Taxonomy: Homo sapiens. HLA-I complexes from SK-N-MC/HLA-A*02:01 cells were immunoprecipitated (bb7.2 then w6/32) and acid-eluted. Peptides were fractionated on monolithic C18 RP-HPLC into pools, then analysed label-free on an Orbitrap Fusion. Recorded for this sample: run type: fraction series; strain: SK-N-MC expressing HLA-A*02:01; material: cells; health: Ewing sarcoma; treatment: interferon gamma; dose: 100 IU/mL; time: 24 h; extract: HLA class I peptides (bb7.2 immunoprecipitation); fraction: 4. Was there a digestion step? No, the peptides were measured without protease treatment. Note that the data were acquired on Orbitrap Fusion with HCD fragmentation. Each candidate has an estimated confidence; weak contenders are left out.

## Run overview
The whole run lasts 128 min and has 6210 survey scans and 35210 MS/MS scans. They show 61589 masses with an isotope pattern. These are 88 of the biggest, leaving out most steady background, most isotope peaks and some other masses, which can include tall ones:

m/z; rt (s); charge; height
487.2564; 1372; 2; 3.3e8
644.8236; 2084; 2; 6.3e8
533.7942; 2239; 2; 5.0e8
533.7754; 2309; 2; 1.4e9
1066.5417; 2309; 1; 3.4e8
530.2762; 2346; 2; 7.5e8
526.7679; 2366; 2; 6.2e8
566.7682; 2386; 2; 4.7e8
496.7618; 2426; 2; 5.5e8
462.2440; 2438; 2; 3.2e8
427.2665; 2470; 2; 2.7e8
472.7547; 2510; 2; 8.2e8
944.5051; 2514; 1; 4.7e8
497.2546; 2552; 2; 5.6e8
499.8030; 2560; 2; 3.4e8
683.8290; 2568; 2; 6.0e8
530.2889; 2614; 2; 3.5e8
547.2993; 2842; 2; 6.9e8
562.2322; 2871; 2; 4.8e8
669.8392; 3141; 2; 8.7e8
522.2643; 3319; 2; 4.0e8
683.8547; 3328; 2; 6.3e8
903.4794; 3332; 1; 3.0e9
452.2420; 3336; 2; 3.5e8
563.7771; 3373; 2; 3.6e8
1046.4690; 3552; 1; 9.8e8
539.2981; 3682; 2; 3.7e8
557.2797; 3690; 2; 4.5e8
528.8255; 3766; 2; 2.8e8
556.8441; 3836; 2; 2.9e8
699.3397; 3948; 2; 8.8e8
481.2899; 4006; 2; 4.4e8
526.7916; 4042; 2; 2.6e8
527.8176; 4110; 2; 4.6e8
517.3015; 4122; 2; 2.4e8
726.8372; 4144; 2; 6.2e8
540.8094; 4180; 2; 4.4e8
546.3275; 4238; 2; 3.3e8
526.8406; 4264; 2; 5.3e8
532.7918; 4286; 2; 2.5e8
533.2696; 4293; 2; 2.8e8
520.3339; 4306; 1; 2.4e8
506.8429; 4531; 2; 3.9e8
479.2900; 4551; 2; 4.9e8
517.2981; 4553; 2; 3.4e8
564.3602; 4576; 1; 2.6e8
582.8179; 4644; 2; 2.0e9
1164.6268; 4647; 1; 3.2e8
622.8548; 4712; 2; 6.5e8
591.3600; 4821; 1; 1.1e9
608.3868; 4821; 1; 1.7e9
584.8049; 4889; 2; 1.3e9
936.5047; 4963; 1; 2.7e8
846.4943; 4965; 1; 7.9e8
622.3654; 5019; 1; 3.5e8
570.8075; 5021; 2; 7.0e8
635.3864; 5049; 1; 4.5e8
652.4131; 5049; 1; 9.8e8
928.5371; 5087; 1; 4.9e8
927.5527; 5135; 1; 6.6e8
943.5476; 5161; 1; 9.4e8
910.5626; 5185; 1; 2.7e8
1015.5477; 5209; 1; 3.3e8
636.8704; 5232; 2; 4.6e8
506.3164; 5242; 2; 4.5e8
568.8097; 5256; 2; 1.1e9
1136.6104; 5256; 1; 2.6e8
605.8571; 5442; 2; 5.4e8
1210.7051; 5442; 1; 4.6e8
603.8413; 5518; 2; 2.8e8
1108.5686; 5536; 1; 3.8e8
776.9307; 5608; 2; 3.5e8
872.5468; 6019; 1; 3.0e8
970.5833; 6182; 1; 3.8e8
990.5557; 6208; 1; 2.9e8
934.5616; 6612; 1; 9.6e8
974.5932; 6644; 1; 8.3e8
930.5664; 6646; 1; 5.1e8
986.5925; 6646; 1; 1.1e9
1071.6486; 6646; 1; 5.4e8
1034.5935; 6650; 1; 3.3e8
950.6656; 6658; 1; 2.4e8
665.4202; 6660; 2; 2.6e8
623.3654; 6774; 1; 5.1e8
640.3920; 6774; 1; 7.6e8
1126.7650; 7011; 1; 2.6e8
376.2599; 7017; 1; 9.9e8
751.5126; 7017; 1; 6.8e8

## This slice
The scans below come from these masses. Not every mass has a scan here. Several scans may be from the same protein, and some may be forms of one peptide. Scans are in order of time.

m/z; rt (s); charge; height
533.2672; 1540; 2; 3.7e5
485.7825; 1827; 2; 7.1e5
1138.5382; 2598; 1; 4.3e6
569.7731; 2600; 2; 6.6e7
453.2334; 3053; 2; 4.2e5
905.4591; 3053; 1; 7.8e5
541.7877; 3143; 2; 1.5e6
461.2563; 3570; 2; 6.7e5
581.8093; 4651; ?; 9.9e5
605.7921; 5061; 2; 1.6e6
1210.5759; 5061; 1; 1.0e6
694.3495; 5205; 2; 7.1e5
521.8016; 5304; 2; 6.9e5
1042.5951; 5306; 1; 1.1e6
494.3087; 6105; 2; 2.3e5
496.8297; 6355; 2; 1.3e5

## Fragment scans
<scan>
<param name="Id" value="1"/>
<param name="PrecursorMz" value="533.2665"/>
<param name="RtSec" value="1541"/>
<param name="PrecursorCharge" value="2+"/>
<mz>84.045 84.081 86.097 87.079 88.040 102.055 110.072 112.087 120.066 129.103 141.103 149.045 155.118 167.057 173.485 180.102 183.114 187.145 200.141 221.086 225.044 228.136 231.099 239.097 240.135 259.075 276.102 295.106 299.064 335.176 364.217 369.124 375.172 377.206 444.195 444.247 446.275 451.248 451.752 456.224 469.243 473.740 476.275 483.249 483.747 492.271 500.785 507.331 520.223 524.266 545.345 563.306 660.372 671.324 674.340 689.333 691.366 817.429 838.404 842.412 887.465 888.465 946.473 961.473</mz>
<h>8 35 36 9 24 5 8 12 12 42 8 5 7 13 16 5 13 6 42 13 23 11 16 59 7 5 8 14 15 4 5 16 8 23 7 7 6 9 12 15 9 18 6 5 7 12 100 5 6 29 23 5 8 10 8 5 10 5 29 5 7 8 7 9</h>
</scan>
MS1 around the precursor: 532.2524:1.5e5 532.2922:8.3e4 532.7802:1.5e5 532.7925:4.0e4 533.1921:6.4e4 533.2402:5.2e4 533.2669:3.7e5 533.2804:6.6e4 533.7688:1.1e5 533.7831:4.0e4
Putative peptide: NLM(+15.99)QSVKET
Conf.: 0.99
Protein: Vinculin (VCL, P18206)
Peak annotations: {"immonium E-18": 84.045, "immonium K-17": 84.081, "immonium L/I": 86.097, "y1-18": 102.055, "y1": 120.066, "a2": 200.141, "b2": 228.136, "y2-18": 231.099, "b3": 375.172, "y3": 377.206, "int. SVKE": 444.247, "b8(2+)": 473.740, "y4": 476.275, "p-18(2+)": 524.266, "y5": 563.306, "b6-18": 671.324, "y6-17": 674.340, "b6": 689.333, "y6": 691.366, "b7": 817.429, "y7": 838.404, "b8": 946.473}

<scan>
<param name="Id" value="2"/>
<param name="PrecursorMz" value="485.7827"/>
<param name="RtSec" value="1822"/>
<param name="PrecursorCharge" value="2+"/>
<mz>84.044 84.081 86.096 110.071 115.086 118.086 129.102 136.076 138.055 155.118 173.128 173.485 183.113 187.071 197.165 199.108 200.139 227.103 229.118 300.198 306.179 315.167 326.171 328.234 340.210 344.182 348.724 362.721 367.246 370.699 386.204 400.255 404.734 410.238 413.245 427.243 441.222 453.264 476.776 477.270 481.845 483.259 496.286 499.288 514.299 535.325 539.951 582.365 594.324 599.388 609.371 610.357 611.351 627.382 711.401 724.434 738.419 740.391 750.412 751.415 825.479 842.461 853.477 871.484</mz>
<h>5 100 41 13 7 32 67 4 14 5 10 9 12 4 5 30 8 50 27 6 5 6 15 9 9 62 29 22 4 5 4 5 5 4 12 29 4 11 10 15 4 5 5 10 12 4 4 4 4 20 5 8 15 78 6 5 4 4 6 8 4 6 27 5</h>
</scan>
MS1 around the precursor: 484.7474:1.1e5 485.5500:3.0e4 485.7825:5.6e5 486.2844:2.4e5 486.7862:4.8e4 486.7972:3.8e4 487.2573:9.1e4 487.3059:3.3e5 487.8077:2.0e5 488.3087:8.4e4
Putative peptide: KAKGEIPEV
Conf.: 0.99
Protein: Nuclear RNA export factor 1 (NXF1, Q9UBU9)
Peak annotations: {"immonium E-18": 84.044, "immonium K-17": 84.081, "immonium L/I": 86.096, "y1": 118.086, "b2-17": 183.113, "int. GE": 187.071, "int. PE-28": 199.108, "b2": 200.139, "int. PE": 227.103, "y2-18": 229.118, "int. KGE": 315.167, "y3-18": 326.171, "b3": 328.234, "y3": 344.182, "b7(2+)": 362.721, "b4-18": 367.246, "int. AKGE": 386.204, "b8(2+)": 427.243, "p-18(2+)": 476.776, "p-17(2+)": 477.270, "b5-18": 496.286, "b5": 514.299, "a6": 599.388, "b6-18": 609.371, "b6-17": 610.357, "b6": 627.382, "b7": 724.434, "a8": 825.479, "y8": 842.461, "b8": 853.477}

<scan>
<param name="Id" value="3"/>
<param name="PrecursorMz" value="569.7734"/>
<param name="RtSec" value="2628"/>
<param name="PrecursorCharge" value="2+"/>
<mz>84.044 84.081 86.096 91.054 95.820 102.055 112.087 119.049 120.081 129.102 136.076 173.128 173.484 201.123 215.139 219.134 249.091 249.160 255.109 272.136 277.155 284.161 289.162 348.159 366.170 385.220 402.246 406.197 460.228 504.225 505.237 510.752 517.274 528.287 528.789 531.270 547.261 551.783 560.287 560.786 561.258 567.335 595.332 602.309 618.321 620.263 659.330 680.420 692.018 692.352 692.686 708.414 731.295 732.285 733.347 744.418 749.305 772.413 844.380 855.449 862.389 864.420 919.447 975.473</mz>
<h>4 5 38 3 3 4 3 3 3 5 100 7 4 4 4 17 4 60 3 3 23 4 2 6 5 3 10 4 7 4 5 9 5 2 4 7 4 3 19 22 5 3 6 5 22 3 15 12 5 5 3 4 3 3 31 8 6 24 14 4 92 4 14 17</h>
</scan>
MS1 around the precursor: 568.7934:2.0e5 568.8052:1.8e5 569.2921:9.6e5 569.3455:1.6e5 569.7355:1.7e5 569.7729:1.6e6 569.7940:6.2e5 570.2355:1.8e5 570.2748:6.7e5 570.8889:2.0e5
Putative peptide: YLEDTDRNL
Conf.: 0.99
Protein: Nuclear factor erythroid 2-related factor 3 (NFE2L3, Q9Y4A8)
Peak annotations: {"immonium E-18": 84.044, "immonium L/I": 86.096, "immonium E": 102.055, "immonium R-17": 112.087, "immonium Y": 136.076, "a2": 249.160, "int. DR": 272.136, "b2": 277.155, "y3-17": 385.220, "y3": 402.246, "b3": 406.197, "b8(2+)": 504.225, "y4": 517.274, "p-17(2+)": 561.258, "y5": 618.321, "y6": 733.347, "y7-18": 844.380, "y7": 862.389, "y8": 975.473}

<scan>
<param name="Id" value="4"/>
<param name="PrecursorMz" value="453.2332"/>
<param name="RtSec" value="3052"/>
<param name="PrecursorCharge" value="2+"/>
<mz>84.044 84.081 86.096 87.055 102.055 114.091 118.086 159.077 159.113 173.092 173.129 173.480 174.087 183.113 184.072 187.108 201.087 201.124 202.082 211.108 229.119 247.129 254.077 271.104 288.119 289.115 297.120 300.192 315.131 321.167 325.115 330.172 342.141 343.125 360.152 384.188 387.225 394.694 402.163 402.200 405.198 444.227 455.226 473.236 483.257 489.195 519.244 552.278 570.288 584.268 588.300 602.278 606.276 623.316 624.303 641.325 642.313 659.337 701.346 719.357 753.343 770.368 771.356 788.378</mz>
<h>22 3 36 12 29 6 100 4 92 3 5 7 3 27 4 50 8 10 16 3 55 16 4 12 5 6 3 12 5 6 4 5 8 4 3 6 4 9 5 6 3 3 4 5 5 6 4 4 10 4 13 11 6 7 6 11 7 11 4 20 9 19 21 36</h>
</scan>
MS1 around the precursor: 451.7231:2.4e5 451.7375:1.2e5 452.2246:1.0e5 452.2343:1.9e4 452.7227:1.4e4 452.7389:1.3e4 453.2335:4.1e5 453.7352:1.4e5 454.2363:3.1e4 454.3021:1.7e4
Putative peptide: SVLSNSAEV
Conf.: 0.99
Protein: Phospholipase A and acyltransferase 4 (PLAAT4, Q9UL19)
Peak annotations: {"immonium E-18": 84.044, "immonium L/I": 86.096, "immonium N": 87.055, "immonium E": 102.055, "y1": 118.086, "int. SA": 159.077, "a2": 159.113, "int. AE-28": 173.092, "int. LS-28": 173.129, "int. SN-28": 174.087, "int. LS-18": 183.113, "int. SN-18": 184.072, "b2": 187.108, "int. AE": 201.087, "int. LS": 201.124, "int. SN": 202.082, "y2-18": 229.119, "y2": 247.129, "int. SNS-18": 271.104, "int. SAE": 288.119, "int. SNS": 289.115, "b3": 300.192, "int. SNSA": 360.152, "b4": 387.225, "int. NSAE": 402.163, "int. LSNS": 402.200, "y4": 405.198, "p-18(2+)": 444.227, "b5-18": 483.257, "y5": 519.244, "b6-18": 570.288, "b6": 588.300, "y6": 606.276, "b7-18": 641.325, "b7-17": 642.313, "b7": 659.337, "y7-18": 701.346, "y7": 719.357, "b8-18": 770.368, "b8-17": 771.356, "b8": 788.378}

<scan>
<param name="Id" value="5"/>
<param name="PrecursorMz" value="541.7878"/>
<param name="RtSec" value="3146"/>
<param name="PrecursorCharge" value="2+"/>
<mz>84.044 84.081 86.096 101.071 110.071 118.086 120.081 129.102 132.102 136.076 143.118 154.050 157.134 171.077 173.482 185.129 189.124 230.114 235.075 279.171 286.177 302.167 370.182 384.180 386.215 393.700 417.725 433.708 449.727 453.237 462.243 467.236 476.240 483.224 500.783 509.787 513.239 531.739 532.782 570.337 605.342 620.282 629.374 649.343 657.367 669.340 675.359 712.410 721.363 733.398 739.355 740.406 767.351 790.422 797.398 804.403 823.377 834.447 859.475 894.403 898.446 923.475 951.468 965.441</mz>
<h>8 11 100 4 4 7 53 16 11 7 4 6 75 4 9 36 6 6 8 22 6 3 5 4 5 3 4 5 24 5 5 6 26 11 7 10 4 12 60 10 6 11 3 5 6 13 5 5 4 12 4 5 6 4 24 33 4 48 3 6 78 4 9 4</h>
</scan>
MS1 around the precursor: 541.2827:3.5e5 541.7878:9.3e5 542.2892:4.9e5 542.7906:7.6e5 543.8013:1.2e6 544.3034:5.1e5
Putative peptide: ALTQRSM(+15.99)FL
Conf.: 0.99
Protein: Unconventional myosin-X (MYO10, Q9HD67)
Peak annotations: {"immonium Q-17": 84.044, "immonium L/I": 86.096, "immonium Q": 101.071, "immonium F": 120.081, "y1": 132.102, "a2": 157.134, "b2": 185.129, "int. TQ": 230.114, "int. SM(+15.99)": 235.075, "y2": 279.171, "b3": 286.177, "int. TQR": 386.215, "b7-18(2+)": 393.700, "y7-64(2+)": 417.725, "y7(2+)": 449.727, "b8-18(2+)": 467.236, "b8(2+)": 476.240, "p-64(2+)": 509.787, "y4": 513.239, "p-18(2+)": 532.782, "b5": 570.337, "y5-64": 605.342, "a6": 629.374, "b6": 657.367, "y5": 669.340, "y6-64": 733.398, "b7-64": 740.406, "y6": 797.398, "b7": 804.403, "y7-64": 834.447, "y7": 898.446, "a8": 923.475, "b8": 951.468}

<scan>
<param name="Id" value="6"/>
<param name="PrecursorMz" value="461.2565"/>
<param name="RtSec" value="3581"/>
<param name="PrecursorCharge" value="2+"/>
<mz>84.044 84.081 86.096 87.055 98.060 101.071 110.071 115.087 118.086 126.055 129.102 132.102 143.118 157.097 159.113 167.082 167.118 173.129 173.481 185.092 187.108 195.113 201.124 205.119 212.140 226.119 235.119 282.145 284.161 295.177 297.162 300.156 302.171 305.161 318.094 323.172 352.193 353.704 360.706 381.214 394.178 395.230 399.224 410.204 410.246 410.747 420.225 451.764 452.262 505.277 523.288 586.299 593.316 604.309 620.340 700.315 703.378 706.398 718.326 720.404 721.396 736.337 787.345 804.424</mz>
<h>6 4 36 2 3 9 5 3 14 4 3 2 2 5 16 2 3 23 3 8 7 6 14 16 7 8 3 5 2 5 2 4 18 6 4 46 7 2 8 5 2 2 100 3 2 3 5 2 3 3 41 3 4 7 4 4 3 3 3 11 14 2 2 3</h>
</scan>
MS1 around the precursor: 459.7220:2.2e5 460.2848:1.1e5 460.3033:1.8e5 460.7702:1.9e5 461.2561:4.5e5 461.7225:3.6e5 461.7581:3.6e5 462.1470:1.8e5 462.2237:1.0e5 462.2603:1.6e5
Putative peptide: ISPPQPPSV
Conf.: 0.99
Protein: Protein PRRC2C (PRRC2C, Q9Y520)
Peak annotations: {"immonium Q-17": 84.044, "immonium L/I": 86.096, "immonium Q": 101.071, "y1": 118.086, "int. SP-28": 157.097, "int. SP-18": 167.082, "int. PP-28": 167.118, "a2": 173.129, "int. SP": 185.092, "y2-18": 187.108, "int. PP": 195.113, "b2": 201.124, "y2": 205.119, "int. PQ": 226.119, "int. SPP": 282.145, "y3-18": 284.161, "y3": 302.171, "int. PPQ": 323.172, "y4-18": 381.214, "b4": 395.230, "y4": 399.224, "int. SPPQ": 410.204, "int. PPQP": 420.225, "b5-18": 505.277, "b5": 523.288, "int. PPQPPS": 604.309, "b6": 620.340, "y7-18": 703.378, "y7": 721.396, "b8": 804.424}

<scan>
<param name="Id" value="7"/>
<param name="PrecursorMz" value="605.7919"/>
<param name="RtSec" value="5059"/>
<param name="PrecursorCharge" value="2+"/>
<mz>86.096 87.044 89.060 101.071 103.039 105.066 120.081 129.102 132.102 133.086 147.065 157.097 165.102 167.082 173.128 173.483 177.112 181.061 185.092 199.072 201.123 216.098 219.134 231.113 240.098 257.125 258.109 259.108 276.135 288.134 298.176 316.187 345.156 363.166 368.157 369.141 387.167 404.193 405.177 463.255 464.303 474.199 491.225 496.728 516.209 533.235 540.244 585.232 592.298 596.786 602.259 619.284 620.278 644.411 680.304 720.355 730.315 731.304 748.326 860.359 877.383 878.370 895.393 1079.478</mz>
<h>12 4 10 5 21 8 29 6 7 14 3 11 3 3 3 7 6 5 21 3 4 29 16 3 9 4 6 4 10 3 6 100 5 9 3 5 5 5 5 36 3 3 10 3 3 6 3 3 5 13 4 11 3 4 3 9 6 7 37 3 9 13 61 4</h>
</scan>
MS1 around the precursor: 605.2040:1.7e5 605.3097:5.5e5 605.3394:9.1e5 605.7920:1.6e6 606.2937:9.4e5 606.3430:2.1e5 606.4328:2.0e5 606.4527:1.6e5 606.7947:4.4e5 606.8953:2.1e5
Putative peptide: SQFQQEFPSL
Conf.: 0.99
Protein: Protein PRRC2C (PRRC2C, Q9Y520)
Peak annotations: {"immonium L/I": 86.096, "immonium Q": 101.071, "immonium F": 120.081, "y1": 132.102, "int. PS-28": 157.097, "int. PS-18": 167.082, "int. PS": 185.092, "b2-17": 199.072, "y2-18": 201.123, "b2": 216.098, "y2": 219.134, "int. QE-18": 240.098, "int. QQ": 257.125, "int. QE": 258.109, "int. QF": 276.135, "y3-18": 298.176, "y3": 316.187, "b3-18": 345.156, "b3": 363.166, "int. QEF-18": 387.167, "int. QFQ": 404.193, "int. QEF": 405.177, "y4": 463.255, "b4-17": 474.199, "b4": 491.225, "int. FQQE": 533.235, "y5": 592.298, "p-18(2+)": 596.786, "b5-17": 602.259, "b5": 619.284, "y6": 720.355, "b6-18": 730.315, "b6-17": 731.304, "b6": 748.326, "b7-18": 877.383, "b7-17": 878.370, "b7": 895.393, "b9": 1079.478}

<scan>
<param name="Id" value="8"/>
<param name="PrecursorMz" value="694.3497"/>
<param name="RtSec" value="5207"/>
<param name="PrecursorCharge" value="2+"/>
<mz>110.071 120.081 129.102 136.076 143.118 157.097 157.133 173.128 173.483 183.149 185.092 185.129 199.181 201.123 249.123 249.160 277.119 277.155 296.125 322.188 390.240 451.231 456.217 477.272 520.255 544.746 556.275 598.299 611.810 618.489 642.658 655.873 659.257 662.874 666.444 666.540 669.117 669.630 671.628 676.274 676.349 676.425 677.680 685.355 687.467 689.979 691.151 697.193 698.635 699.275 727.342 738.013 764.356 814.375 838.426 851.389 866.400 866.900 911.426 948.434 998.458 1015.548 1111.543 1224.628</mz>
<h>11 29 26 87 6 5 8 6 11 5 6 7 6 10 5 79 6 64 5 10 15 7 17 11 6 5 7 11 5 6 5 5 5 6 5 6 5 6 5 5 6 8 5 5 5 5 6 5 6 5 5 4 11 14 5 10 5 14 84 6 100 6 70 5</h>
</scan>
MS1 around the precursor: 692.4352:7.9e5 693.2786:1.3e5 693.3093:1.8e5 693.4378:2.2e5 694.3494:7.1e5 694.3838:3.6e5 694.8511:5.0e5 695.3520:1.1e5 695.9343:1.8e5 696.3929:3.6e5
Putative peptide: YLISPSEFERF
Conf.: 0.99
Protein: Lethal(2) giant larvae protein homolog 1 (LLGL1, Q15334) (or a close relative)
Peak annotations: {"immonium F": 120.081, "immonium Y": 136.076, "int. SP-28": 157.097, "int. IS-28": 173.128, "int. SP": 185.092, "int. IS": 201.123, "int. EF-28": 249.123, "a2": 249.160, "int. EF": 277.119, "b2": 277.155, "y2": 322.188, "b3": 390.240, "y3": 451.231, "y7(2+)": 456.217, "b4": 477.272, "y9(2+)": 556.275, "y4": 598.299, "b10(2+)": 611.810, "y5": 727.342, "y6": 814.375, "y7": 911.426, "y8": 998.458, "y9": 1111.543, "y10": 1224.628}

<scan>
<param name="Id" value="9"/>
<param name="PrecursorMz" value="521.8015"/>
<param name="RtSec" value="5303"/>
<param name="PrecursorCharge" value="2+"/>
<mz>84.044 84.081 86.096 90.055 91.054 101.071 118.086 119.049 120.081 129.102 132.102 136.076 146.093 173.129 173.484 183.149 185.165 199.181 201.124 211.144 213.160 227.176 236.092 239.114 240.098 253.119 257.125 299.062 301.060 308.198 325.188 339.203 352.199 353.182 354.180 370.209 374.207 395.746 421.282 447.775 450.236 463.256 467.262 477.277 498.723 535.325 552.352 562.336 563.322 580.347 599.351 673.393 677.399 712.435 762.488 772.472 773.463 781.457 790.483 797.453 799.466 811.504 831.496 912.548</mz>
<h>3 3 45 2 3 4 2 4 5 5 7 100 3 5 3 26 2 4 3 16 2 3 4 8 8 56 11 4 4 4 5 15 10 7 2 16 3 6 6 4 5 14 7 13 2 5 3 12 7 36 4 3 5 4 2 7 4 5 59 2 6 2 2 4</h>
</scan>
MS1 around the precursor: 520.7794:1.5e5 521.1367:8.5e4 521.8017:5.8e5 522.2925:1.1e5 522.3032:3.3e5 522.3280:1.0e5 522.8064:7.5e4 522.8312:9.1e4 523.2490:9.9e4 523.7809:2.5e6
Putative peptide: QQIPIPIYA
Conf.: 0.99
Protein: Protein PRRC2C (PRRC2C, Q9Y520)
Peak annotations: {"immonium Q-17": 84.044, "immonium L/I": 86.096, "y1": 90.055, "a1": 101.071, "immonium Y": 136.076, "int. IP-28": 183.149, "int. IP": 211.144, "b2-18": 239.114, "b2-17": 240.098, "y2": 253.119, "b2": 257.125, "int. PIP": 308.198, "int. QIP": 339.203, "b3-18": 352.199, "b3-17": 353.182, "b3": 370.209, "int. PIY": 374.207, "int. IPIP": 421.282, "b4-17": 450.236, "y4": 463.256, "b4": 467.262, "a5": 552.352, "b5-18": 562.336, "b5-17": 563.322, "b5": 580.347, "y6": 673.393, "b6": 677.399, "a7": 762.488, "b7-18": 772.472, "b7-17": 773.463, "b7": 790.483}
Likely interfering peptide: RLISELSLL (2+), giving y1 132.102, b5 599.351, b6 712.435, b7 799.466, b8 912.548

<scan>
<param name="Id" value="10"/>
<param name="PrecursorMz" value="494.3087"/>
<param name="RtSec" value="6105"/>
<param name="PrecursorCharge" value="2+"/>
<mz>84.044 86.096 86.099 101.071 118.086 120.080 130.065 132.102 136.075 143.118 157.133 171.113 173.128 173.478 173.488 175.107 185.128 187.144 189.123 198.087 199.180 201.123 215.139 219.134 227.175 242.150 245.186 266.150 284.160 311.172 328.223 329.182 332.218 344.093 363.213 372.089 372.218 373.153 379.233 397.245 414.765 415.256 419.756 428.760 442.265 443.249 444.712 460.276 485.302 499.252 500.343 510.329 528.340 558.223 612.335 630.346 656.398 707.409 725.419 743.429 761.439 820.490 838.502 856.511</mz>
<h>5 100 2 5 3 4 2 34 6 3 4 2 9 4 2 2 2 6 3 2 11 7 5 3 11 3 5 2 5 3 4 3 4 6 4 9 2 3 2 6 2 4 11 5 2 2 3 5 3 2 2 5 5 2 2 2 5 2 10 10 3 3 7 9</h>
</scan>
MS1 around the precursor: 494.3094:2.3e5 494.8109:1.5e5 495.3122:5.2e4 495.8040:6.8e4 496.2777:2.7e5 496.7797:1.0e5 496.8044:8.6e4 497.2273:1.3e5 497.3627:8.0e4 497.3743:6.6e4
Putative peptide: ILTSIQSLL
Conf.: 0.99
Protein: Ubiquitin-conjugating enzyme E2 B (UBE2B, P63146) (or a close relative)
Peak annotations: {"immonium Q-17": 84.044, "immonium L/I": 86.096, "immonium Q": 101.071, "y1": 132.102, "int. SI-28": 173.128, "int. LT-28": 187.144, "a2": 199.180, "int. SI": 201.123, "int. LT": 215.139, "b2": 227.175, "int. IQ": 242.150, "y2": 245.186, "int. SIQ-18": 311.172, "b3": 328.223, "int. SIQ": 329.182, "y3": 332.218, "b4-18": 397.245, "b4": 415.256, "y4-18": 442.265, "y4-17": 443.249, "y4": 460.276, "p-18(2+)": 485.302, "a5": 500.343, "b5-18": 510.329, "b5": 528.340, "b6": 656.398, "b7-18": 725.419, "b7": 743.429, "y7": 761.439, "b8-18": 838.502, "b8": 856.511}

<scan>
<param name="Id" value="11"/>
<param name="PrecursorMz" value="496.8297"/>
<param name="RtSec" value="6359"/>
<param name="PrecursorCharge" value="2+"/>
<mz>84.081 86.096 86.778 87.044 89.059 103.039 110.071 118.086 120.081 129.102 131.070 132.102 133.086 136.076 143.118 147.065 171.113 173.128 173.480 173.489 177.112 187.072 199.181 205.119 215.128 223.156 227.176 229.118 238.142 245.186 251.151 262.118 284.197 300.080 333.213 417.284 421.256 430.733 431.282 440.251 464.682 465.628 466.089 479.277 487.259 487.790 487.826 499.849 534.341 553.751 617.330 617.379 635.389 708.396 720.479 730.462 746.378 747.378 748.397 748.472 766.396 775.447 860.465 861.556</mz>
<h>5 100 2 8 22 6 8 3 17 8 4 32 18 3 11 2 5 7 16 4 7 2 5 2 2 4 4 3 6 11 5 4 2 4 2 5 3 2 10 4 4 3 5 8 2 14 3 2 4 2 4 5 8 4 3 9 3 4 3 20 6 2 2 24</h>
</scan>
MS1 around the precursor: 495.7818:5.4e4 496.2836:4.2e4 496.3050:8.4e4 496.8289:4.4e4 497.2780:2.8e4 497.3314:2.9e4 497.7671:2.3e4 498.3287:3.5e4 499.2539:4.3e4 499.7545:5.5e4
Putative peptide: GLLHLTLLL
Conf.: 0.98
Protein: Nuclear factor erythroid 2-related factor 3 (NFE2L3, Q9Y4A8)
Peak annotations: {"immonium L/I": 86.096, "immonium H": 110.071, "y1": 132.102, "a2": 143.118, "b2": 171.113, "int. LH-28": 223.156, "y2-18": 227.176, "y2": 245.186, "int. LH": 251.151, "b3": 284.197, "b4": 421.256, "b8(2+)": 431.282, "p-18(2+)": 487.826, "b5": 534.341, "b6-18": 617.379, "b6": 635.389, "a7": 720.479, "b7-18": 730.462, "b7": 748.472, "b8": 861.556}

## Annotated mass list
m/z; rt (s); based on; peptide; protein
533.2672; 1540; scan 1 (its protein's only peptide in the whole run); NLM(+15.99)QSVKET; VCL (rests on one peptide)
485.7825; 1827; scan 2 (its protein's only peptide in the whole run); KAKGEIPEV; NXF1 (rests on one peptide)
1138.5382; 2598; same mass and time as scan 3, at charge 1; YLEDTDRNL; NFE2L3
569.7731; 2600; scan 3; YLEDTDRNL; NFE2L3
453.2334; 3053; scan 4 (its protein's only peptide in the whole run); SVLSNSAEV; PLAAT4 (rests on one peptide)
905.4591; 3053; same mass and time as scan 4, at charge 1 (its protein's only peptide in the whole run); SVLSNSAEV; PLAAT4 (rests on one peptide)
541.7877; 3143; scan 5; ALTQRSM(+15.99)FL; MYO10
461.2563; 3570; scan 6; ISPPQPPSV; PRRC2C
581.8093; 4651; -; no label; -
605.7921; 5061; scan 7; SQFQQEFPSL; PRRC2C
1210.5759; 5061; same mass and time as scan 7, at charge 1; SQFQQEFPSL; PRRC2C
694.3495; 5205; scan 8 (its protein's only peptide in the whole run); YLISPSEFERF; LLGL1 (or a close relative) (rests on one peptide)
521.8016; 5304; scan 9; QQIPIPIYA; PRRC2C
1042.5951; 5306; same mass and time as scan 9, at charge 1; QQIPIPIYA; PRRC2C
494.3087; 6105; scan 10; ILTSIQSLL; UBE2B (or a close relative)
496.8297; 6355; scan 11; GLLHLTLLL; NFE2L3

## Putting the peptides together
- Scans 3 and 11: 2 peptides of Nuclear factor erythroid 2-related factor 3 (NFE2L3, Q9Y4A8). These scans cover residues 13-21 and 527-535 of its 694 residues.
- Scans 6, 7 and 9: 3 peptides of Protein PRRC2C (PRRC2C, Q9Y520). These scans cover residues 137-146, 2012-2020 and 2427-2435 of its 2896 residues.